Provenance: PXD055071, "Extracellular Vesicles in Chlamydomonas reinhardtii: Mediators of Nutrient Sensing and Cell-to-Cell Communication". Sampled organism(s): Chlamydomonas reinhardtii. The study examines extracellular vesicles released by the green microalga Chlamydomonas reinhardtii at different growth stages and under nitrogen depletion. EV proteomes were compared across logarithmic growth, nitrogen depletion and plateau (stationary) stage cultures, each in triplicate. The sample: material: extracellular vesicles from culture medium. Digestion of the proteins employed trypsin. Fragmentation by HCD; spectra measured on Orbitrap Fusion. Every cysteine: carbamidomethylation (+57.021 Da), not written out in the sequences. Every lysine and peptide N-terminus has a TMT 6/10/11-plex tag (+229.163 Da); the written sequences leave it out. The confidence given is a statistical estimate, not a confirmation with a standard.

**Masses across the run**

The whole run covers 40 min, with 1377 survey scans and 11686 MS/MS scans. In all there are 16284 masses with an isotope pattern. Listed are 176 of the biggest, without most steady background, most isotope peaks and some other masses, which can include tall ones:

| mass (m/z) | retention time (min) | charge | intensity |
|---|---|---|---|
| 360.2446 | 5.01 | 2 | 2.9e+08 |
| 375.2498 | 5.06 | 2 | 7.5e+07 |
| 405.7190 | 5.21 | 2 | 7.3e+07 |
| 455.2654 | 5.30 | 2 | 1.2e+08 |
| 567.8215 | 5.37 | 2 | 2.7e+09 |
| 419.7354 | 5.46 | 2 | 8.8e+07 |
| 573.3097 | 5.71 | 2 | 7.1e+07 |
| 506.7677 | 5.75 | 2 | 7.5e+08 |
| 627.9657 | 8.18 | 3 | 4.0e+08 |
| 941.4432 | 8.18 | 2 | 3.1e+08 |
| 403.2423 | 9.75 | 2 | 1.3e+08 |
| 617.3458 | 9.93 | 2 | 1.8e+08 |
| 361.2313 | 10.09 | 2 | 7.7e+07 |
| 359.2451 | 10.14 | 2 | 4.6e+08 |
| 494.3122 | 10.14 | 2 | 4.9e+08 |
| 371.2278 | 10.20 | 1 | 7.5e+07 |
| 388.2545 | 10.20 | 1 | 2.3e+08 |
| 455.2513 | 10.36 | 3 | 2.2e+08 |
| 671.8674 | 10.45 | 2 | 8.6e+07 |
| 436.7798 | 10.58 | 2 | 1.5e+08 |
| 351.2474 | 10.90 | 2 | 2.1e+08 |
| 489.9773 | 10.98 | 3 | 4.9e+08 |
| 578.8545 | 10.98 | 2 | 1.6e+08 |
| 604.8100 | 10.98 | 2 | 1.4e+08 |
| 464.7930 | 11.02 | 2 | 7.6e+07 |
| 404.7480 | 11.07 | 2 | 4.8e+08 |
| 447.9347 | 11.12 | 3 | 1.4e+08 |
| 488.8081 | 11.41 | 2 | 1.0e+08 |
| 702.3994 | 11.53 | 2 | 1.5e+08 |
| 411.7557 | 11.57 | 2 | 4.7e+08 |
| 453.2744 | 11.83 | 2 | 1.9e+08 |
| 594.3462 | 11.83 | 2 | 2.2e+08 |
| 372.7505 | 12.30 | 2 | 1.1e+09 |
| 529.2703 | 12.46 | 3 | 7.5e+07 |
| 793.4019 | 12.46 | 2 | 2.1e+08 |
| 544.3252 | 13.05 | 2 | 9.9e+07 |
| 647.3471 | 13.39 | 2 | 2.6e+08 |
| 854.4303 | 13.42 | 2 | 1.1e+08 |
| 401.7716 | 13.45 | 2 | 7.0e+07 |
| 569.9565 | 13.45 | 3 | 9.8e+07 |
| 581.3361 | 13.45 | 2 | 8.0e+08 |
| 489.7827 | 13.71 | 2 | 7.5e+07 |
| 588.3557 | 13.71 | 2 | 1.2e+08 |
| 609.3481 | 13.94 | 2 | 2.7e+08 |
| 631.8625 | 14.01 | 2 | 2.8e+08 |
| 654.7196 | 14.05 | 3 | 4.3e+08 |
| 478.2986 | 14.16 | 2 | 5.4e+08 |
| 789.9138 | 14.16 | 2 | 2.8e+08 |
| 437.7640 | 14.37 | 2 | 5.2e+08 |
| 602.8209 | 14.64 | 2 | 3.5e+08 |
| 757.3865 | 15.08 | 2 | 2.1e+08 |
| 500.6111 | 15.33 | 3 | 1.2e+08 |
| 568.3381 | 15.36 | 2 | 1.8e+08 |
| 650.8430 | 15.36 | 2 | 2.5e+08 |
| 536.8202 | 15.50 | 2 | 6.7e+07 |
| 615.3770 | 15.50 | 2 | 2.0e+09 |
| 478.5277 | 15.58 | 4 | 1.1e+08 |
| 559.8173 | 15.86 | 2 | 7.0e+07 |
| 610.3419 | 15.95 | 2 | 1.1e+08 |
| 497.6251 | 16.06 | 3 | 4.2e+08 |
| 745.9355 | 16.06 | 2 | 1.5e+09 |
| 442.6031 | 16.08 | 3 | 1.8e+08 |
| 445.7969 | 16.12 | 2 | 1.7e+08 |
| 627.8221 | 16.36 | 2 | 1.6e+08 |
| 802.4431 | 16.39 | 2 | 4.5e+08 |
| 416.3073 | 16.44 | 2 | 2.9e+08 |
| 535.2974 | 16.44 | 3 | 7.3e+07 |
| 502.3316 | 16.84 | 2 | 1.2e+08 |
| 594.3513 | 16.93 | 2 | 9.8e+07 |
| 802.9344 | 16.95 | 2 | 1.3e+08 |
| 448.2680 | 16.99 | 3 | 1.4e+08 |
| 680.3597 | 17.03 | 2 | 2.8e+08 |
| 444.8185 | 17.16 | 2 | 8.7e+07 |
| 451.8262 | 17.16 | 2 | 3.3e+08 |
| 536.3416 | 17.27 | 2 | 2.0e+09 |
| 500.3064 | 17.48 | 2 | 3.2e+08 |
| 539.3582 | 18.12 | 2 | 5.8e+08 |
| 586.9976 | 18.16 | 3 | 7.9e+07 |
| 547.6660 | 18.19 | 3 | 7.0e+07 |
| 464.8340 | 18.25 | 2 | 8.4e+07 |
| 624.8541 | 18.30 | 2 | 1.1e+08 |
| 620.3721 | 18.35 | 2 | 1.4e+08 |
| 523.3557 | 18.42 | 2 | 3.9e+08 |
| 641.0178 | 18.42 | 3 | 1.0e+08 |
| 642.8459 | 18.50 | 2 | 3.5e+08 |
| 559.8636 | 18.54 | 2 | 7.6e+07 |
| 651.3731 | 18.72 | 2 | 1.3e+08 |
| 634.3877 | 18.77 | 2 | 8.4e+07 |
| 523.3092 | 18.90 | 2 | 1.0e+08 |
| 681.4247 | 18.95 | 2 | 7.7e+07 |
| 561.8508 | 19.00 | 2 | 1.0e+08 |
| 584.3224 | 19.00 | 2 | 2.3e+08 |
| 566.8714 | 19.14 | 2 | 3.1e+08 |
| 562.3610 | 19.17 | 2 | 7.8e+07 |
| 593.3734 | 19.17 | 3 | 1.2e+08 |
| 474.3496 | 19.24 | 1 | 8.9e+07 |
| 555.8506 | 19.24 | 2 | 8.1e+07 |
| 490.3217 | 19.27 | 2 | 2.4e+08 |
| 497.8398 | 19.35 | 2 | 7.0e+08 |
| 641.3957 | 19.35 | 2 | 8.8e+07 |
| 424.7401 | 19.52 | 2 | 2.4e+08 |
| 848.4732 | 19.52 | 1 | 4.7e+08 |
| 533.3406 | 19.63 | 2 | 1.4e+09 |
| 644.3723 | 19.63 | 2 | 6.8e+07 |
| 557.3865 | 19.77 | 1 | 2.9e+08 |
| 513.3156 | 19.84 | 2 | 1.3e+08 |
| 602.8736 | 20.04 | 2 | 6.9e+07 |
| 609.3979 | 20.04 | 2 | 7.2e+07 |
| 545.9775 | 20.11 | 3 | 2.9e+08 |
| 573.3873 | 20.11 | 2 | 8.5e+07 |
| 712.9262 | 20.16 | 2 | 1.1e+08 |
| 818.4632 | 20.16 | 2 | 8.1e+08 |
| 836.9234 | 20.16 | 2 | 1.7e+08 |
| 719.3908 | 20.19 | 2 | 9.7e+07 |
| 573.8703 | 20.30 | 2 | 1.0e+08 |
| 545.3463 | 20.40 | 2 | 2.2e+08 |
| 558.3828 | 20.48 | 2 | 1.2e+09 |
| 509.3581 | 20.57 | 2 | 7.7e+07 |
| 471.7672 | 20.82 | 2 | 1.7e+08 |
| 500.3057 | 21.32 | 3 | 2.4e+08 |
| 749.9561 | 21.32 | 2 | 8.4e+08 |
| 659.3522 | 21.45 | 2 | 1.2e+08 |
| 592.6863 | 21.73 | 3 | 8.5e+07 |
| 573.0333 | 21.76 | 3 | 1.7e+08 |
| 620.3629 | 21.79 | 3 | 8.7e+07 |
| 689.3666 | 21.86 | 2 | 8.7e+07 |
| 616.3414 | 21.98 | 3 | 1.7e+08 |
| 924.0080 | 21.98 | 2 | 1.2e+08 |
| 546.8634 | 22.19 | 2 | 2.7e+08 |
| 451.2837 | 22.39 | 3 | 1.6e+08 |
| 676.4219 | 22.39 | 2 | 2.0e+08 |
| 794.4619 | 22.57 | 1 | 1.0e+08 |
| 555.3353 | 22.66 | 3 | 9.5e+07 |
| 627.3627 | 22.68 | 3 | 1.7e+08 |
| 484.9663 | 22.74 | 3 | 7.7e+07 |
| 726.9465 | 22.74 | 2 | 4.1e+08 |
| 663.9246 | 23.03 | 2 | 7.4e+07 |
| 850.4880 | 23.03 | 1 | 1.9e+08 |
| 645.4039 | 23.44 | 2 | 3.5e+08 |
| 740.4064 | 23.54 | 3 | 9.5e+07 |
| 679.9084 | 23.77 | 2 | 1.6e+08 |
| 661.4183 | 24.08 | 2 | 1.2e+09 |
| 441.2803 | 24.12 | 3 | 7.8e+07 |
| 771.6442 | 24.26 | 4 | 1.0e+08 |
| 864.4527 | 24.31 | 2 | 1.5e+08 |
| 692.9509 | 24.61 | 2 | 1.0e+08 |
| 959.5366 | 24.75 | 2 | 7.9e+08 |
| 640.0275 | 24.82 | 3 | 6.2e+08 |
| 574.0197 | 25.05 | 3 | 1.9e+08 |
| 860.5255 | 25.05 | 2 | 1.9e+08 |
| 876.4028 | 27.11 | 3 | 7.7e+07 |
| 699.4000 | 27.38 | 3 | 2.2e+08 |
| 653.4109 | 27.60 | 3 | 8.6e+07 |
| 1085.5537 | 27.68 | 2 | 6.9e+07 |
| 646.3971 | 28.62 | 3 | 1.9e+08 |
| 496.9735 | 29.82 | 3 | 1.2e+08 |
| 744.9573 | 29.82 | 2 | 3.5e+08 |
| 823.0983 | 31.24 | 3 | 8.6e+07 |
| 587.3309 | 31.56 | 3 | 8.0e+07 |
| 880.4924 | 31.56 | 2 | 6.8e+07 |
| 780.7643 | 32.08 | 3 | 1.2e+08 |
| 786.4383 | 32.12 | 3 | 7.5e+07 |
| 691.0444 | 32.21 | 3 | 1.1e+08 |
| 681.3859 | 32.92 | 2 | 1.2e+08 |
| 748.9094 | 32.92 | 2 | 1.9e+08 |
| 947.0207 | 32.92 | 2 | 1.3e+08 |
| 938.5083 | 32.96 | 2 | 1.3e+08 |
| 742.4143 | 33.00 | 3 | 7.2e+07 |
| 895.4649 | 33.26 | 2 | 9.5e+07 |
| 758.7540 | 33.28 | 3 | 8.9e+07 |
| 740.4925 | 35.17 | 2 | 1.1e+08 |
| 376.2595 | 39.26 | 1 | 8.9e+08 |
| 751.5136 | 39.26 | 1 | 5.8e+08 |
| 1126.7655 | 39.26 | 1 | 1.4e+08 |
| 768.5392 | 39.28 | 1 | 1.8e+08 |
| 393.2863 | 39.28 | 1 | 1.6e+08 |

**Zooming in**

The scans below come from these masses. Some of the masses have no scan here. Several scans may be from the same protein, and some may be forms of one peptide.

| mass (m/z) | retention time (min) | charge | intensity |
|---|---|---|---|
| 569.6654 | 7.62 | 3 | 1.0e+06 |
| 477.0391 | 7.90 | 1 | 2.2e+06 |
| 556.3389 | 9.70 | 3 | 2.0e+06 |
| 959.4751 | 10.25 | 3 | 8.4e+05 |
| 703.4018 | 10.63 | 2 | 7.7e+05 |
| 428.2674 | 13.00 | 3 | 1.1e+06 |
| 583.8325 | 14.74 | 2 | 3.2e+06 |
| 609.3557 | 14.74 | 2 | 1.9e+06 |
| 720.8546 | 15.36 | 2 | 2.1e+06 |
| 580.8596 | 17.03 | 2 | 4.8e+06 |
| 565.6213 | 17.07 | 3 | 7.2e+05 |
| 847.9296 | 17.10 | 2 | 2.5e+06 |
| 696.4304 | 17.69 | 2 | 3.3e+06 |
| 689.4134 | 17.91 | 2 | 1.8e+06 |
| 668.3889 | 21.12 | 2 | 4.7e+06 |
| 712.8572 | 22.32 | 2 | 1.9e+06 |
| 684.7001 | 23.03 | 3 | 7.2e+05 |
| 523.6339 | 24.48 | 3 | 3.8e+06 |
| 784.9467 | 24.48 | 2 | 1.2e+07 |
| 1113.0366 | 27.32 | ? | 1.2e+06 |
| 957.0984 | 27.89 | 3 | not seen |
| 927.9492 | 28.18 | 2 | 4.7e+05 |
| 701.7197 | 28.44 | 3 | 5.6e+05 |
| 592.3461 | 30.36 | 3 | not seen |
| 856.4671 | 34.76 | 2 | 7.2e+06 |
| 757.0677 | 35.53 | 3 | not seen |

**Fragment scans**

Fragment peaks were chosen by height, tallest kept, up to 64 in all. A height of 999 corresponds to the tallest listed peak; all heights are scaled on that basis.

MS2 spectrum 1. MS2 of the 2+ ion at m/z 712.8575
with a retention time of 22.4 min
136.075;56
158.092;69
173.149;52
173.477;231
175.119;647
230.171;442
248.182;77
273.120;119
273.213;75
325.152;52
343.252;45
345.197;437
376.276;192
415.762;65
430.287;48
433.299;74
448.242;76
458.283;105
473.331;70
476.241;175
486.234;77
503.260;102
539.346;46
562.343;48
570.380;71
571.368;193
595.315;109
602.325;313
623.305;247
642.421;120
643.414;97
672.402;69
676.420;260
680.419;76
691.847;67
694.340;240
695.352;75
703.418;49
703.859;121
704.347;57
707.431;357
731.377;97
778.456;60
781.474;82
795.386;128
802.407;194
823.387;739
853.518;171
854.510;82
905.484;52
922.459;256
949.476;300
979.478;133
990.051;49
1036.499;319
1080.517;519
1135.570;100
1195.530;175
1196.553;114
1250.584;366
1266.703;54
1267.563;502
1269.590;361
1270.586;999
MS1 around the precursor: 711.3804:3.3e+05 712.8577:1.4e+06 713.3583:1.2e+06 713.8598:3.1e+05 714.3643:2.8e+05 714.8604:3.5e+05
Marked peaks:
y1: 175.12
y5: 503.26
y6: 602.33
y7: 731.38
y8: 802.41
y9: 949.48
y10: 1080.52
b1: 345.20
b2: 476.24
b3: 623.31
b4: 694.34
b5: 823.39
b6: 922.46
b7: 979.48
b8: 1036.50
b9: 1135.57
b10: 1250.58
y1-17: 158.09
y2-17: 273.12
y5-17: 486.23
a2: 448.24
a3: 595.32
precursor-18(2+): 703.86
precursor-17(2+): 704.35
cleaved tag: 230.17
Putative peptide: DMFAEVGGVDR, secure, 99%
Source protein: Gbp1p (GBP1, Q39568)

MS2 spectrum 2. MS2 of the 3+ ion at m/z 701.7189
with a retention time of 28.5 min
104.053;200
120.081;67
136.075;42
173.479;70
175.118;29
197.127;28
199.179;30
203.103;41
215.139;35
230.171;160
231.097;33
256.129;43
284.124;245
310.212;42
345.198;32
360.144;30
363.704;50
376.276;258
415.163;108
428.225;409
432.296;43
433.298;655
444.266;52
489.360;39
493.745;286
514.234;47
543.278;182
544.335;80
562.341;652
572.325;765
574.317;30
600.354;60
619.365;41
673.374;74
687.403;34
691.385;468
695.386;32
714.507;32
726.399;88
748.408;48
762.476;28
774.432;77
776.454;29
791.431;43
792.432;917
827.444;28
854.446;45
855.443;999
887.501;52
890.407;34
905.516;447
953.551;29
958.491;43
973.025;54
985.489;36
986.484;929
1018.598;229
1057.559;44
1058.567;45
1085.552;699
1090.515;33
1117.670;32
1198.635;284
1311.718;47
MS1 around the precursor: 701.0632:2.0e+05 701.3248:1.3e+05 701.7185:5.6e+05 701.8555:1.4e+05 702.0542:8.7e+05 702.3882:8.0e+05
Marked peaks:
y1: 376.28
y2: 433.30
y3: 562.34
y4: 691.39
y5: 792.43
y6: 905.52
y7: 1018.60
y8: 1117.67
b1: 345.20
b2: 444.27
b3: 572.33
b5: 726.40
b6: 855.44
b7: 986.48
b8: 1085.55
b9: 1198.64
b10: 1311.72
y4-18: 673.37
y6-18: 887.50
a3: 544.34
a6: 827.44
a7: 958.49
a8: 1057.56
int(IT-18): 197.13
int(TE-28): 203.10
int(IT): 215.14
int(TE): 231.10
int(PGE): 284.12
int(TEE): 360.14
int(PGEM): 415.16
int(PGEMV): 514.23
Imm-M: 104.05
cleaved tag: 230.17
a8 isotope: 1058.57
Putative peptide: DVQPGEMVIITEEGK, secure, 99%
Source protein: amidophosphoribosyltransferase (CHLRE_05g234638v5, A0A2K3DSL4)

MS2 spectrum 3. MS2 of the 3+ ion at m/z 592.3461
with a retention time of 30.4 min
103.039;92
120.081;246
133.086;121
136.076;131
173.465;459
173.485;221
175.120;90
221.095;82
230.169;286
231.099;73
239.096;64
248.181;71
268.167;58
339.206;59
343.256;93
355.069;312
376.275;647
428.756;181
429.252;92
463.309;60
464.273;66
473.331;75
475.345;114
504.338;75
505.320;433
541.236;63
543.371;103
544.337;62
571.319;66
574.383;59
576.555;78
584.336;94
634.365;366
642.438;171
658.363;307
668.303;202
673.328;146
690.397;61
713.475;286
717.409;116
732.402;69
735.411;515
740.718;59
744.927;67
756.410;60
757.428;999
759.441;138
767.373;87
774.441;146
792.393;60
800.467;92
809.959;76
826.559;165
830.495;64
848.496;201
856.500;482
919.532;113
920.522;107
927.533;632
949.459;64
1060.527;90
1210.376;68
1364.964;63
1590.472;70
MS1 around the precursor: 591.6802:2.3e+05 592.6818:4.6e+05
Marked peaks:
y1: 376.28
y2: 505.32
y3: 634.37
y4: 735.41
y5: 848.50
y6: 919.53
b1: 343.26
b4: 658.36
b5: 757.43
b6: 856.50
b7: 927.53
int(TE): 231.10
cleaved tag: 230.17
Putative peptide: LEGEVVALTEEK, secure, 99%
Source protein: C2 domain-containing protein (CHLRE_06g254850v5, A0A2K3DM86)

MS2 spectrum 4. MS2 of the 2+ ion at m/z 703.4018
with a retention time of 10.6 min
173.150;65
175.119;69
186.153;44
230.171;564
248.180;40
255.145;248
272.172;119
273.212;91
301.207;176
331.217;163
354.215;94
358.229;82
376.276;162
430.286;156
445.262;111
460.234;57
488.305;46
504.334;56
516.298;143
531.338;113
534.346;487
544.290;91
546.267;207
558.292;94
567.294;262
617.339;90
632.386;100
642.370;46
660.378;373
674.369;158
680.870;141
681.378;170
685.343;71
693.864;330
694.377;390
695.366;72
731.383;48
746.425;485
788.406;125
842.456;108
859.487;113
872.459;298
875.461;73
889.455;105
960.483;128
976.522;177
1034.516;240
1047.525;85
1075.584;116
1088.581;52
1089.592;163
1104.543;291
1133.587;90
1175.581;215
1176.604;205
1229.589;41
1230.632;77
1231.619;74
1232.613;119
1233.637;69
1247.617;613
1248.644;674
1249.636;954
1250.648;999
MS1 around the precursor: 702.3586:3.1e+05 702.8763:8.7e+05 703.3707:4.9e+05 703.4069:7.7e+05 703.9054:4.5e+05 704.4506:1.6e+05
Marked peaks:
y1: 376.28
y3: 534.35
y5: 746.43
y6: 875.46
y7: 976.52
y8: 1075.58
b1: 331.22
b2: 430.29
b3: 531.34
b4: 660.38
b6: 872.46
b4-18: 642.37
a4: 632.39
cleaved tag: 230.17
Putative peptide: TVTEPDGTK, secure, 99%
Source protein: Centromere protein J C-terminal domain-containing protein (CHLRE_06g303200v5, A0A2K3DR82)

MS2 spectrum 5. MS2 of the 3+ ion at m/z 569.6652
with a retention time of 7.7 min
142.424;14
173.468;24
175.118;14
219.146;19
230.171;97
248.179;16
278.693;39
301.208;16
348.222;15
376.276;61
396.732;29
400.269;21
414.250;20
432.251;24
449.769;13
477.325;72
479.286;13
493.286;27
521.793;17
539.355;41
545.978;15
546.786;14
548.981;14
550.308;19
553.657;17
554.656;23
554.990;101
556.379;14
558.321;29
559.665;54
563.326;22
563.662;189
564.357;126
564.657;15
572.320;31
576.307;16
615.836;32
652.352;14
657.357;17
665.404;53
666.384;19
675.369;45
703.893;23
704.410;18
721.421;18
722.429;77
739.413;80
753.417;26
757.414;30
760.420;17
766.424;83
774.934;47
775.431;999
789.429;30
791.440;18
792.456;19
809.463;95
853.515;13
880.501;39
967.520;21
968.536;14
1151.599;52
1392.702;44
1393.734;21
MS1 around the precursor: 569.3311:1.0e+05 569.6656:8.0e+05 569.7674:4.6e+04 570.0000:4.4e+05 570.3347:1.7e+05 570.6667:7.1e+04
Marked peaks:
y1: 376.28
y2: 477.33
y3: 564.36
y4: 665.40
y5: 722.43
y6: 809.46
y7: 880.50
y8: 967.52
y10: 1151.60
y10(2+): 576.31
y12(2+): 703.89
b1: 301.21
b2: 400.27
b3: 556.38
b3(2+): 278.69
b6(2+): 414.25
b7(2+): 449.77
b8(2+): 493.29
b9(2+): 521.79
b10(2+): 572.32
b11(2+): 615.84
y5-18: 704.41
y6-18: 791.44
b3-17: 539.36
b8-17: 968.54
b12-18(2+): 657.36
precursor-18(3+): 563.66
cleaved tag: 230.17
Putative peptide: AVRPSSASGTSTK, secure, 99%
Source protein: Ubiquitin thioesterase OTU (CHLRE_06g274700v5, A0A2K3DNK4)

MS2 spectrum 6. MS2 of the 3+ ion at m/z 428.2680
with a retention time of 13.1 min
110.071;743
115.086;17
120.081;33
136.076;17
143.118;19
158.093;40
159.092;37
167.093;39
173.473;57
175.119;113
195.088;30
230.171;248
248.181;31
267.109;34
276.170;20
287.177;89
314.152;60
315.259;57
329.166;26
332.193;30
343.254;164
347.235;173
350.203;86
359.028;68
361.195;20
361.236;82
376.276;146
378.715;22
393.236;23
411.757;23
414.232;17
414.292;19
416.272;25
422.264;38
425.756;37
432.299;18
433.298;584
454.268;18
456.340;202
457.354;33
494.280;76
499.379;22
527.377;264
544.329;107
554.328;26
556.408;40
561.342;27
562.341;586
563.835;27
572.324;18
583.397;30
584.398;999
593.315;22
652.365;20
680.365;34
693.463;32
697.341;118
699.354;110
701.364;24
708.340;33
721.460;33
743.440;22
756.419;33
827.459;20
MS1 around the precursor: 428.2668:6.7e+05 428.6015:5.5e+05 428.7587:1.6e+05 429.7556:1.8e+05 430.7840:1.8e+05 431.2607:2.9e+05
Marked peaks:
y1: 376.28
y2: 433.30
y3: 562.34
y4(2+): 350.20
y5: 756.42
y5(2+): 378.72
y6: 827.46
y6(2+): 414.23
b1: 343.25
b2: 456.34
b3: 527.38
b4: 584.40
b5: 721.46
b5(2+): 361.24
b6(2+): 425.76
b7(2+): 454.27
y2-17: 416.27
y3-18: 544.33
a1: 315.26
a3: 499.38
a5: 693.46
precursor-18(3+): 422.26
int(GH-28): 167.09
int(GH): 195.09
int(HE): 267.11
Imm-H: 110.07
cleaved tag: 230.17
Putative peptide: LLAGHEGK, secure, 99%
Source protein: Uncharacterized protein (CHLRE_16g662800v5, A0A2K3CTM4)

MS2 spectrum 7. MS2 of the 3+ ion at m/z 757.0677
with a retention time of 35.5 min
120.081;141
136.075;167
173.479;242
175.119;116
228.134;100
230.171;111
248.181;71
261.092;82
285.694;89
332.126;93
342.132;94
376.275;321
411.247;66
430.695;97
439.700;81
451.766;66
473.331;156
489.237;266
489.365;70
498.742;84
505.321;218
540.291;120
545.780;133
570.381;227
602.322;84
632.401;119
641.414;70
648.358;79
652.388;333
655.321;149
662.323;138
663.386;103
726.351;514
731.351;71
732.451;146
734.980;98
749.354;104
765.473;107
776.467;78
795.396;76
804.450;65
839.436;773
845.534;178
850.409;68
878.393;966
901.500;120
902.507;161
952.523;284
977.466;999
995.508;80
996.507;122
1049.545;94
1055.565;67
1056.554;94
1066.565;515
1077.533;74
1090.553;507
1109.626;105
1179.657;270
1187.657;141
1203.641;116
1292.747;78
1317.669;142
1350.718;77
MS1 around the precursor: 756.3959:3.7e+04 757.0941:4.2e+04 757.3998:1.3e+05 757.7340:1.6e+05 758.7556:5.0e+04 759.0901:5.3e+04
Marked peaks:
y1: 175.12
y3: 411.25
y4: 540.29
y5: 655.32
y6: 726.35
y7: 839.44
y8: 952.52
y9: 1066.57
y10: 1179.66
y11: 1292.75
y14(2+): 804.45
b4: 662.32
b5: 749.35
b6: 878.39
b7: 977.47
b8: 1090.55
b9: 1203.64
b10: 1317.67
y9-17: 1049.55
b5-18: 731.35
int(LN): 228.13
cleaved tag: 230.17
Putative peptide: TESDSEVLLNILADEVHR, secure, 99%
Source protein: amidophosphoribosyltransferase (CHLRE_05g234638v5, A0A2K3DSL4)

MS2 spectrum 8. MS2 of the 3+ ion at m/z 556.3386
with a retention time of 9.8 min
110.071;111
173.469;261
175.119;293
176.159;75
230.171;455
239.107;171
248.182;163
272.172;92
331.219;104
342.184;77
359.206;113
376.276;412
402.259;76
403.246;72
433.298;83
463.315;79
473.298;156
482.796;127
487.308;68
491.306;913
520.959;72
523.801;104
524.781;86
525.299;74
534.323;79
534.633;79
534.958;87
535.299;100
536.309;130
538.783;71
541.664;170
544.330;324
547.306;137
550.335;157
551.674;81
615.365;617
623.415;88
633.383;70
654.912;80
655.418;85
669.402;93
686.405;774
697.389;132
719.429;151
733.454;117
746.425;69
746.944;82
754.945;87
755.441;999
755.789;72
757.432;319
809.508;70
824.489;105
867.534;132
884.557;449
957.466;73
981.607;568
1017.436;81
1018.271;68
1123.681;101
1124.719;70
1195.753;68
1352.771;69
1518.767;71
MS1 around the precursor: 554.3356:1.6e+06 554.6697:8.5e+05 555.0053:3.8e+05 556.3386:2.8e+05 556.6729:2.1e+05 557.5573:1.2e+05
Marked peaks:
y1: 175.12
y3: 359.21
y6: 884.56
y7: 981.61
y7(2+): 491.31
y9: 1123.68
y11(2+): 633.38
b1: 331.22
b2: 402.26
b3: 473.30
b4: 544.33
b5: 615.37
b6: 686.41
b10(2+): 654.91
b12(2+): 746.94
y6-17: 867.53
y7-17(2+): 482.80
precursor-18(3+): 550.34
cleaved tag: 230.17
b10(2+) isotope: 655.42
Putative peptide: TAAAAAPPAKPSR, secure, 99%
Source protein: Ubiquitin thioesterase OTU (CHLRE_06g274700v5, A0A2K3DNK4)

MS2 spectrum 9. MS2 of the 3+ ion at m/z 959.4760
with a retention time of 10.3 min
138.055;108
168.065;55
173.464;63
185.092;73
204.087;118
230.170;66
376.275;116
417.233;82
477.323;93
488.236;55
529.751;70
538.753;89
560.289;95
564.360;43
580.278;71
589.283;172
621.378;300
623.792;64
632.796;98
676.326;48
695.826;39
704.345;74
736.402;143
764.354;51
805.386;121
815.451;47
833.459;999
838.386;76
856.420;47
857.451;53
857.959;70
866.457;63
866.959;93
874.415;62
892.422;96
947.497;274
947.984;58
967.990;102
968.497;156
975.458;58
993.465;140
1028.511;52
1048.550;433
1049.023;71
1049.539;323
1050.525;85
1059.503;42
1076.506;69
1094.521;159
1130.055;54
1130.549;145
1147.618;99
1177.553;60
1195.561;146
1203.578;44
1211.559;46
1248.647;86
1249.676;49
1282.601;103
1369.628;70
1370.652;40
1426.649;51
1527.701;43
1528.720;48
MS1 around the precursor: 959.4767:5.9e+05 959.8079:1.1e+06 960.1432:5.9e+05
Marked peaks:
y1: 376.28
y2: 477.32
y3: 564.36
y4: 621.38
y5: 736.40
y6: 833.46
y6(2+): 417.23
y7: 947.50
y8: 1048.55
y9: 1147.62
y10: 1248.65
y21(2+): 1130.55
b3: 560.29
b5: 704.35
b6: 805.39
b7: 892.42
b8: 993.47
b9: 1094.52
b10: 1195.56
b11: 1282.60
b12: 1369.63
b13: 1426.65
b14: 1527.70
y6-18: 815.45
b7-18: 874.42
b8-18: 975.46
b9-18: 1076.51
b10-18: 1177.55
cleaved tag: 230.17
Putative peptide: NTDGSTSTTTSSGTTTVTNPDGSTK, secure, 99%
Source protein: Centromere protein J C-terminal domain-containing protein (CHLRE_06g303200v5, A0A2K3DR82)

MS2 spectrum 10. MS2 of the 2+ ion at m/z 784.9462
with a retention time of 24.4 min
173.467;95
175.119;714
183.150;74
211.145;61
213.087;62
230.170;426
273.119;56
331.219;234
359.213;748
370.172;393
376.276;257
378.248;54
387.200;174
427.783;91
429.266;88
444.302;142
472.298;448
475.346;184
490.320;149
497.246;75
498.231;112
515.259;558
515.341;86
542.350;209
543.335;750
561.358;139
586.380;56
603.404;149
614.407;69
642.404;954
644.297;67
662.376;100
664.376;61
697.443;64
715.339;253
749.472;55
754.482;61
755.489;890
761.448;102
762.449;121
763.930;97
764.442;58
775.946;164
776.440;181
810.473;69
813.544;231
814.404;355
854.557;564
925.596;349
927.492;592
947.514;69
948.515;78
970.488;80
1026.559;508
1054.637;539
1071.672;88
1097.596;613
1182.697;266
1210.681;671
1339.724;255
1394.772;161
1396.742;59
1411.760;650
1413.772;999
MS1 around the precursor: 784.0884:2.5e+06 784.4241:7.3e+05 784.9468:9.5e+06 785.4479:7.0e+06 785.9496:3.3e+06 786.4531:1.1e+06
Marked peaks:
y1: 175.12
y3: 387.20
y4: 515.26
y5: 644.30
y6: 715.34
y7: 814.40
y8: 927.49
y9: 1026.56
y10: 1097.60
y11: 1210.68
b1: 359.21
b2: 472.30
b3: 543.34
b4: 642.40
b5: 755.49
b6: 854.56
b7: 925.60
b8: 1054.64
b9: 1182.70
b11: 1394.77
y2-17: 273.12
y3-17: 370.17
y4-18: 497.25
y4-17: 498.23
a1: 331.22
a2: 444.30
a3: 515.34
a4: 614.41
precursor-18(2+): 775.95
precursor-17(2+): 776.44
int(PD): 213.09
cleaved tag: 230.17
Putative peptide: ELAVIVAEQPDR, secure, 99%
Source protein: EF-hand domain-containing protein (CHLRE_17g724750v5, A8J6L6)

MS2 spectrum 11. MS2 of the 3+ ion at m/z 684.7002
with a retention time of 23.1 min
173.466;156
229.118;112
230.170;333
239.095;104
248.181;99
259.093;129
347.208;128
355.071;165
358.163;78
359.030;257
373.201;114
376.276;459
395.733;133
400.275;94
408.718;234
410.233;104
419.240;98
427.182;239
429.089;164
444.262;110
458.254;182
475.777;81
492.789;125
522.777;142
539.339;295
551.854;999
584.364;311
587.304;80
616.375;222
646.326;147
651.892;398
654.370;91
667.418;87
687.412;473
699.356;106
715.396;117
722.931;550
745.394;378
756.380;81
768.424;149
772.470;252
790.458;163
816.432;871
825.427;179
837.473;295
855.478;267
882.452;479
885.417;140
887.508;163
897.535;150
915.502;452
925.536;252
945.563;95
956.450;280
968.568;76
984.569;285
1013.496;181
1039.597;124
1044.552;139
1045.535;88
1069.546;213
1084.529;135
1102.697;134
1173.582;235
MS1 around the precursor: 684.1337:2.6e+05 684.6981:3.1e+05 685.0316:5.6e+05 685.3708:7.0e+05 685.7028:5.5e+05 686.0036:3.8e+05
Marked peaks:
y1: 376.28
y2: 539.34
y3: 654.37
y5: 825.43
y6: 882.45
y7: 1013.50
y8: 1084.53
b2: 400.28
b4: 584.36
b7: 855.48
b8: 968.57
b9: 1039.60
b7-18: 837.47
cleaved tag: 230.17
Putative peptide: VAPSPSSLAMGGNDYK, secure, 99%
Source protein: Centromere protein J C-terminal domain-containing protein (CHLRE_06g303200v5, A0A2K3DR82)

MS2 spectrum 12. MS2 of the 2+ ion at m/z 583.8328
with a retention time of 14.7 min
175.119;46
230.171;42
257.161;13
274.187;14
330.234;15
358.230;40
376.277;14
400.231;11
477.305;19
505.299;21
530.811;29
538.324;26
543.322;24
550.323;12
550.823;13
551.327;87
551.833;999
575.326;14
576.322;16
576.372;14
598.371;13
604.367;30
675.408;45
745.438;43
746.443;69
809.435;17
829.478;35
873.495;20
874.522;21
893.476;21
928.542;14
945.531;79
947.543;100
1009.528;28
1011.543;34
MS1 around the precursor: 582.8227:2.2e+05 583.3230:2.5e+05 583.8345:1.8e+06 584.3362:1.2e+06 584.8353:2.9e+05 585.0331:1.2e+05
Marked peaks:
y1: 175.12
y2: 274.19
y7: 809.44
b1: 358.23
b2: 505.30
b3: 604.37
b4: 675.41
b5: 746.44
b6: 893.48
y2-17: 257.16
y6-64: 598.37
y7-64: 745.44
b6-64: 829.48
b7-64: 928.54
a1: 330.23
a2: 477.31
a3: 576.37
precursor-64(2+): 551.83
cleaved tag: 230.17
Putative peptide: QFVAAM[Oxidation]VR, secure, 99%
Source protein: EF-hand domain-containing protein (CHLRE_17g724750v5, A8J6L6)

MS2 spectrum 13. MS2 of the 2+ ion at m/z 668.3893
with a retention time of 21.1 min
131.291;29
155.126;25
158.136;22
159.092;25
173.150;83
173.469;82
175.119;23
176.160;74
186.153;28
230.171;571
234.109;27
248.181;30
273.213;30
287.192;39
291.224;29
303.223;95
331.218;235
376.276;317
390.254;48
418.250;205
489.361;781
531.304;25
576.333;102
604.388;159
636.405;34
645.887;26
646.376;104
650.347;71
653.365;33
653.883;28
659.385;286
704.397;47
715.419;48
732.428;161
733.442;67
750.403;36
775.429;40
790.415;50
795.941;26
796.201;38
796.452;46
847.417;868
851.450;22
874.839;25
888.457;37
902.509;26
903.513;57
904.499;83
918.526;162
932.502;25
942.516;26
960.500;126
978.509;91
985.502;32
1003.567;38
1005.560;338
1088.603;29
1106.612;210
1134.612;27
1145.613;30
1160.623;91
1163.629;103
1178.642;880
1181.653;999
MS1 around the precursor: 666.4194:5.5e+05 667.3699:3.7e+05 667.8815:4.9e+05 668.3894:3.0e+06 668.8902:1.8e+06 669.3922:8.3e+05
Marked peaks:
y1: 376.28
y2: 489.36
y3: 604.39
y5: 918.53
y6: 1005.56
b1: 331.22
b2: 418.25
b5: 847.42
b6: 960.50
y4-17: 715.42
a1: 303.22
a2: 390.25
a3: 576.33
a6: 932.50
precursor-18(2+): 659.39
Imm-W: 159.09
cleaved tag: 230.17
Putative peptide: TSWQDLK, probable, 90%
Source protein: Gbp1p (GBP1, Q39568)

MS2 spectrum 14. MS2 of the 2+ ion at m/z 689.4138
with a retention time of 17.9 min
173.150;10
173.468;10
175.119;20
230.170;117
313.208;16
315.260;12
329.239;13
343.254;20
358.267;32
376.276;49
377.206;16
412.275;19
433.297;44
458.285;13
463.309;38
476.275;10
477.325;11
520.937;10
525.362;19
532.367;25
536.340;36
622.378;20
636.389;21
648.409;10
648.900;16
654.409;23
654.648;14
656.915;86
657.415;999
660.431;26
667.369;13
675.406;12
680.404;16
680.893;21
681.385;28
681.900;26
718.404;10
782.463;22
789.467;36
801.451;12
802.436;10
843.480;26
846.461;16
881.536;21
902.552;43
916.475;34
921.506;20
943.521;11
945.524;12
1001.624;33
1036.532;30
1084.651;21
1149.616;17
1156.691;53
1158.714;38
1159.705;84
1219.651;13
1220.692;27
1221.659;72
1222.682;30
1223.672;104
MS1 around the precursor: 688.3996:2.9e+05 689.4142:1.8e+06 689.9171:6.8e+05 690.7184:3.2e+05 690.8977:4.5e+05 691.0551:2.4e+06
Marked peaks:
y1: 376.28
y2: 433.30
y3: 532.37
y4: 660.43
y5: 789.47
y6: 902.55
y7: 1001.62
b1: 377.21
b2: 476.28
b4: 718.40
b5: 846.46
b6: 945.52
y1-18: 358.27
b2-64: 412.28
b3-64: 525.36
b5-64: 782.46
b6-64: 881.54
precursor-64(2+): 657.42
precursor-18(2+): 680.40
precursor-17(2+): 680.89
cleaved tag: 230.17
Putative peptide: M[Oxidation]VLEQVGK, probable, 90%
Source protein: PF16 (PF16, Q39587)

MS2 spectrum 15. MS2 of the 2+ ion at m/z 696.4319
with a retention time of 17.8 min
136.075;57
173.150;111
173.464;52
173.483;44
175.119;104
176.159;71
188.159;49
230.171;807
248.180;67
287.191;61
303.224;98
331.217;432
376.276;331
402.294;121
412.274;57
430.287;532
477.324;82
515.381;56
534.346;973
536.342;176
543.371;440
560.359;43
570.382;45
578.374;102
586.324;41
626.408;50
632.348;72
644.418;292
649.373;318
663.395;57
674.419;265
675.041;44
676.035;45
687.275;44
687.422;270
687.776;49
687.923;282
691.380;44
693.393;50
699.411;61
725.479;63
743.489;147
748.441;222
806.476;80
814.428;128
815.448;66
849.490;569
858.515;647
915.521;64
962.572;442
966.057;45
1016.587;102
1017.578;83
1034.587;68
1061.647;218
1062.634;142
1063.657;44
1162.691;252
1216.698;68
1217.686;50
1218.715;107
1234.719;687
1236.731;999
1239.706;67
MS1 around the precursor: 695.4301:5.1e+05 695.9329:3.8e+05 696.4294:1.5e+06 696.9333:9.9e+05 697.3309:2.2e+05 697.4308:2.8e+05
Marked peaks:
y1: 376.28
y2: 477.32
y3: 534.35
y4: 649.37
y5: 748.44
y6: 849.49
y7: 962.57
y8: 1061.65
b1: 331.22
b2: 430.29
b3: 543.37
b4: 644.42
b5: 743.49
b6: 858.52
b8: 1016.59
y4-17: 632.35
b2-18: 412.27
b4-18: 626.41
b5-18: 725.48
a1: 303.22
a2: 402.29
a3: 515.38
precursor-18(2+): 687.42
precursor-17(2+): 687.92
cleaved tag: 230.17
Putative peptide: TVITVDGTK, secure, 99%
Source protein: Centromere protein J C-terminal domain-containing protein (CHLRE_06g303200v5, A0A2K3DR82)

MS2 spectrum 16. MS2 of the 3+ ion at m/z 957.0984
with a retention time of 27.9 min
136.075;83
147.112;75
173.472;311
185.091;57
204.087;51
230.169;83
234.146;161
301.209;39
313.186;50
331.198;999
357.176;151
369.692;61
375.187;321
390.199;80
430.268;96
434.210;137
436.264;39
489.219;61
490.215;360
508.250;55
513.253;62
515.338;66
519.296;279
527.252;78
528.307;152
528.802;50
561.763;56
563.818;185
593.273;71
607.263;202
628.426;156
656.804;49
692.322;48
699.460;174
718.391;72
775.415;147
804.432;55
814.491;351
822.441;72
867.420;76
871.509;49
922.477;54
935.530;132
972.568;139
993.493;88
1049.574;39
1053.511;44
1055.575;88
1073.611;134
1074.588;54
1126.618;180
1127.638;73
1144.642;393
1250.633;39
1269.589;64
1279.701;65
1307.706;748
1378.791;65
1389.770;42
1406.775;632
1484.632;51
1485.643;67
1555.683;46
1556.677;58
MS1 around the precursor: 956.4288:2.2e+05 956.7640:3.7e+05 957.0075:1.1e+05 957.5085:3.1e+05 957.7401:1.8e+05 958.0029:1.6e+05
Marked peaks:
y4: 508.25
y6: 718.39
y7: 775.42
y8: 922.48
y13: 1484.63
y14: 1555.68
b1: 301.21
b6(2+): 369.69
b7: 867.42
b7(2+): 434.21
b8: 1053.51
b8(2+): 527.25
b9(2+): 607.26
b10(2+): 656.80
b11(2+): 692.32
cleaved tag: 230.17
y13 isotope: 1485.64
y14 isotope: 1556.68
Putative peptide: AGAHGDEWCVASEDCAFGPIGFER selected as M+2, probable, 90%
Source protein: amidophosphoribosyltransferase (CHLRE_05g234638v5, A0A2K3DSL4)

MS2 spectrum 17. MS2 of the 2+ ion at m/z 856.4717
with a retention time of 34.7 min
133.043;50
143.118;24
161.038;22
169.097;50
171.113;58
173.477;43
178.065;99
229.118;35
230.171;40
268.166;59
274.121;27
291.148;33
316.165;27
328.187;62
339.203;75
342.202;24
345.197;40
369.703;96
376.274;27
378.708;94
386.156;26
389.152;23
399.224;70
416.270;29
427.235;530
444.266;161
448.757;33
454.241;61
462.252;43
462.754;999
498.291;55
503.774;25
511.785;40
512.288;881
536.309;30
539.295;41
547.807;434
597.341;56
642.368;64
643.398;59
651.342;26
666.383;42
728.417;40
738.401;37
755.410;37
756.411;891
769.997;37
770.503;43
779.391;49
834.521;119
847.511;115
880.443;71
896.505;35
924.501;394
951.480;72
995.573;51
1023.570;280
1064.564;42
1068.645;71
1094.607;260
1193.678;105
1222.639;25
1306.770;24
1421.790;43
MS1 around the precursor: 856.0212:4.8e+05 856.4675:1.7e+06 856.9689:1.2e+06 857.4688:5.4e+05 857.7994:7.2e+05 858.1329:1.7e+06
Marked peaks: no assignments
Putative peptide: no peptide assigned

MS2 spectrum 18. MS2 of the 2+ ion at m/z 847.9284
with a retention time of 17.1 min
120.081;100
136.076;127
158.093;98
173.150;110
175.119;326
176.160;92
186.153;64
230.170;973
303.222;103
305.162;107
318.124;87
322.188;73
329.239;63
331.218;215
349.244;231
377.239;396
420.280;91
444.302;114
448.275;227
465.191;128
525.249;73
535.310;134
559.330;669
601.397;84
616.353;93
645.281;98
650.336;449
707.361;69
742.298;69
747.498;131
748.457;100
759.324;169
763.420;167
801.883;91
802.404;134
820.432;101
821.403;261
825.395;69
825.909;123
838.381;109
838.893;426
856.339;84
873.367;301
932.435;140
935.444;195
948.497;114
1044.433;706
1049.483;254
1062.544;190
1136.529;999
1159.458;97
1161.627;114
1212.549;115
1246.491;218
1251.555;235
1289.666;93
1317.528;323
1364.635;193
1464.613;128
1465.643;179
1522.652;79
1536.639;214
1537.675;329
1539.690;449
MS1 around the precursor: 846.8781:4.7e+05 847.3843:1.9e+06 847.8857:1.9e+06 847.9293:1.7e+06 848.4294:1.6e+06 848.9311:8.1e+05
Marked peaks:
y1: 175.12
y8: 932.44
y10: 1136.53
y11: 1251.56
y12: 1364.64
b1: 331.22
b2: 444.30
b3: 559.33
b4: 616.35
b5: 763.42
b6: 820.43
b7: 948.50
b8: 1062.54
b10: 1289.67
y1-17: 158.09
y2-17: 318.12
a1: 303.22
Imm-F: 120.08
cleaved tag: 230.17
Putative peptide: TIDGFGQNVQACR, secure, 99%
Source protein: Centromere protein J C-terminal domain-containing protein (CHLRE_06g303200v5, A0A2K3DR82)

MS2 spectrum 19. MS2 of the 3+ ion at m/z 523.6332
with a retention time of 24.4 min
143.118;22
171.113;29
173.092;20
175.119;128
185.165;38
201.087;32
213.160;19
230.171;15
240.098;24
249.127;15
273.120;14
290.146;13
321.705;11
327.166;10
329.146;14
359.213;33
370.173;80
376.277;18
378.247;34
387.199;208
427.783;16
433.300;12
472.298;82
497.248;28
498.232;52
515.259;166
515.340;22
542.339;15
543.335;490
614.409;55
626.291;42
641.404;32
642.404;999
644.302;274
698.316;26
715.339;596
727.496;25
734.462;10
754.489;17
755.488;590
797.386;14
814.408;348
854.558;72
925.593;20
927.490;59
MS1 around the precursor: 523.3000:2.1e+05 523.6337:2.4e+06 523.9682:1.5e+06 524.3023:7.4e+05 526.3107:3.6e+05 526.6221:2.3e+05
The same neutral mass as scan 10, at another charge and at about the same time. The peaks in common include that scan's b7, y1, y3, y4, y5, y6, y7 and y8.
Marked peaks:
y1: 175.12
y2: 290.15
y3: 387.20
y4: 515.26
y5: 644.30
y6: 715.34
y7: 814.41
y8: 927.49
b1: 359.21
b2: 472.30
b3: 543.34
b4: 642.40
b5: 755.49
b6: 854.56
b7: 925.59
y2-17: 273.12
y3-17: 370.17
y4-18: 497.25
y4-17: 498.23
y4-18(2+): 249.13
y5-18: 626.29
y6-17: 698.32
y7-17: 797.39
a3: 515.34
a4: 614.41
a5: 727.50
int(AV-28): 143.12
int(AV): 171.11
int(AE-28): 173.09
int(VI-28): 185.17
int(AE): 201.09
int(VI): 213.16
int(AEQ): 329.15
cleaved tag: 230.17
Putative peptide: ELAVIVAEQPDR, secure, 99%
Source protein: EF-hand domain-containing protein (CHLRE_17g724750v5, A8J6L6)

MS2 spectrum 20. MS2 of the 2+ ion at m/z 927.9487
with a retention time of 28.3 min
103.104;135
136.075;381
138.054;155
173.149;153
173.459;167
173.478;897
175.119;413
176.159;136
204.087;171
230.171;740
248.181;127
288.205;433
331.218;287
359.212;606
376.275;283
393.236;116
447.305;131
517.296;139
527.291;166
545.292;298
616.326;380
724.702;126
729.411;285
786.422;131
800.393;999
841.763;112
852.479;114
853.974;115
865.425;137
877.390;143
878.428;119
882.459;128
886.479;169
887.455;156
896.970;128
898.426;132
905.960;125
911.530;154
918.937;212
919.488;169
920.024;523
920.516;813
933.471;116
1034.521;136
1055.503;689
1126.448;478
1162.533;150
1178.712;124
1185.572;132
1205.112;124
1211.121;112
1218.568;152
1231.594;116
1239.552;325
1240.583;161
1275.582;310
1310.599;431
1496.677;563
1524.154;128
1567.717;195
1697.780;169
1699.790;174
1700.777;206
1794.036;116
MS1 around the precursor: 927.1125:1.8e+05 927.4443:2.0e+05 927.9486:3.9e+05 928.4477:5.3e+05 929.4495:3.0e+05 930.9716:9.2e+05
Marked peaks: no assignments
Putative peptide: no peptide assigned

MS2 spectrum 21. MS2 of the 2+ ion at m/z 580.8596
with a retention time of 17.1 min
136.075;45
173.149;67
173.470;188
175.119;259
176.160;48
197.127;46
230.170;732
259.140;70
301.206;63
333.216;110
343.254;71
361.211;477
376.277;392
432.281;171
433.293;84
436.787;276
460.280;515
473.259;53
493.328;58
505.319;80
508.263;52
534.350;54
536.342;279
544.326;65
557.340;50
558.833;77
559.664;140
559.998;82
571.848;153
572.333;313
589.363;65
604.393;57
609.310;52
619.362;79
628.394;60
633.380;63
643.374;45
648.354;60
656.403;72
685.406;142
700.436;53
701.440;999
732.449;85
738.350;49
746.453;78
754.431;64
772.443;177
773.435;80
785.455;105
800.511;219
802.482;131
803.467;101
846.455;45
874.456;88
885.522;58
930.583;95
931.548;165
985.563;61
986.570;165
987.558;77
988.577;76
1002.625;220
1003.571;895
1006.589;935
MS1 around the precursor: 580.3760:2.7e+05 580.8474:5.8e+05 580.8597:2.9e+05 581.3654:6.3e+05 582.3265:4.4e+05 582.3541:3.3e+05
Marked peaks: no assignments
Putative peptide: no peptide assigned

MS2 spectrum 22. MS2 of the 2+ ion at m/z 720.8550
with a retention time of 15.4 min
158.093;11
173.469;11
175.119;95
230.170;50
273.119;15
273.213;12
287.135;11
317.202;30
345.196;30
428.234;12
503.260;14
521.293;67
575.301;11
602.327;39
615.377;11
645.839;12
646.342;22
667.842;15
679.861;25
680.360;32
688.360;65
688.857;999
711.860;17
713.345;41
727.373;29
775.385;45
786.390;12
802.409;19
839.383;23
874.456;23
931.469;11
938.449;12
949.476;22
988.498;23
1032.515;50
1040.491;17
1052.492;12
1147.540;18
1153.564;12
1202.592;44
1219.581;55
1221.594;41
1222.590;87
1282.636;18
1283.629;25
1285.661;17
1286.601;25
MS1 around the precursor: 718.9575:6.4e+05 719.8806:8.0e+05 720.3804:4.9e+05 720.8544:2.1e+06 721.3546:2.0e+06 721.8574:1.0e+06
Against scan 1, this peptide measures about 16.00 Da heavier. Shared peaks include scan 1's b1, y1, y5, y6, y8 and y9. Moved by the same mass: scan 1's b5 to 839.38, b6 to 938.45, b8 to 1052.49.
Marked peaks:
y1: 175.12
y5: 503.26
y6: 602.33
y8: 802.41
y9: 949.48
b1: 345.20
b5: 839.38
b6: 938.45
b8: 1052.49
y1-17: 158.09
y2-17: 273.12
y4-18: 428.23
y9-18: 931.47
y10-64: 1032.52
b3-64: 575.30
b4-64: 646.34
b5-64: 775.39
b6-64: 874.46
b8-64: 988.50
b10-64: 1202.59
a1: 317.20
precursor-64(2+): 688.86
precursor-18(2+): 711.86
cleaved tag: 230.17
Putative peptide: DM[Oxidation]FAEVGGVDR, secure, 99%
Source protein: Gbp1p (GBP1, Q39568)

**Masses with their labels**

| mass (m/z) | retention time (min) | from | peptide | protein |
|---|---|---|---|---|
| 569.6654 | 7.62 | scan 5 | AVRPSSASGTSTK | Ubiquitin thioesterase OTU (A0A2K3DNK4) |
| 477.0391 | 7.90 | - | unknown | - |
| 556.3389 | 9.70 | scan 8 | TAAAAAPPAKPSR | Ubiquitin thioesterase OTU (A0A2K3DNK4) |
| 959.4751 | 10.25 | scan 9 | NTDGSTSTTTSSGTTTVTNPDGSTK | Centromere protein J C-terminal domain-containing protein (A0A2K3DR82) |
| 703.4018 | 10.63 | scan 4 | TVTEPDGTK | Centromere protein J C-terminal domain-containing protein (A0A2K3DR82) |
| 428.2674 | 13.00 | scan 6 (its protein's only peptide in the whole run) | LLAGHEGK | Uncharacterized protein (A0A2K3CTM4) (rests on one peptide) |
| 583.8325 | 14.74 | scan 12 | QFVAAM[Oxidation]VR | EF-hand domain-containing protein (A8J6L6) |
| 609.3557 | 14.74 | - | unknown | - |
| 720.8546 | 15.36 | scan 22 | DM[Oxidation]FAEVGGVDR | GBP1 |
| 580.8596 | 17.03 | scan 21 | unknown | - |
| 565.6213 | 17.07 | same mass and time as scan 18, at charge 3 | TIDGFGQNVQACR | Centromere protein J C-terminal domain-containing protein (A0A2K3DR82) |
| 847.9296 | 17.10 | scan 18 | TIDGFGQNVQACR | Centromere protein J C-terminal domain-containing protein (A0A2K3DR82) |
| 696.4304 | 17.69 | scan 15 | TVITVDGTK | Centromere protein J C-terminal domain-containing protein (A0A2K3DR82) |
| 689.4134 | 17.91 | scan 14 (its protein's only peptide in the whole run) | M[Oxidation]VLEQVGK | PF16 (rests on one peptide) |
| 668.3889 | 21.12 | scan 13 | TSWQDLK | GBP1 |
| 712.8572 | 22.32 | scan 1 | DMFAEVGGVDR | GBP1 |
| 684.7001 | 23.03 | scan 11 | VAPSPSSLAMGGNDYK | Centromere protein J C-terminal domain-containing protein (A0A2K3DR82) |
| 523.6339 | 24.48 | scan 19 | ELAVIVAEQPDR | EF-hand domain-containing protein (A8J6L6) |
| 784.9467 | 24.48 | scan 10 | ELAVIVAEQPDR | EF-hand domain-containing protein (A8J6L6) |
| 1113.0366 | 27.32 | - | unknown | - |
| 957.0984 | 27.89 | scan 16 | AGAHGDEWCVASEDCAFGPIGFER selected as M+2 | amidophosphoribosyltransferase (A0A2K3DSL4) |
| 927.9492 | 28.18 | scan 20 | unknown | - |
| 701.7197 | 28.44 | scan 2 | DVQPGEMVIITEEGK | amidophosphoribosyltransferase (A0A2K3DSL4) |
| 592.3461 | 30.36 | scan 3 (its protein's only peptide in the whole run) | LEGEVVALTEEK | C2 domain-containing protein (A0A2K3DM86) (rests on one peptide) |
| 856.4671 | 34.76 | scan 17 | unknown | - |
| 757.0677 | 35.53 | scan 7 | TESDSEVLLNILADEVHR | amidophosphoribosyltransferase (A0A2K3DSL4) |

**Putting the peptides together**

- Scans 1, 13 and 22: 2 peptides of Gbp1p (GBP1, Q39568). These scans cover residues 22-28 and 161-171 of its 221 residues.
- Scans 2, 7 and 16: 3 peptides of amidophosphoribosyltransferase (CHLRE_05g234638v5, A0A2K3DSL4). These scans cover residues 208-225, 290-313 and 316-330 of its 598 residues.
- Scans 4, 9, 11, 15 and 18: 5 peptides of Centromere protein J C-terminal domain-containing protein (CHLRE_06g303200v5, A0A2K3DR82). These scans cover residues 106-118, 1016-1040, 1112-1129 and 2521-2536 of its 2574 residues.
- Scans 5 and 8: 2 peptides of Ubiquitin thioesterase OTU (CHLRE_06g274700v5, A0A2K3DNK4). These scans cover residues 16-28 and 43-55 of its 448 residues.
- Scans 10, 12 and 19: 2 peptides of EF-hand domain-containing protein (CHLRE_17g724750v5, A8J6L6). These scans cover residues 106-117 and 127-134 of its 186 residues.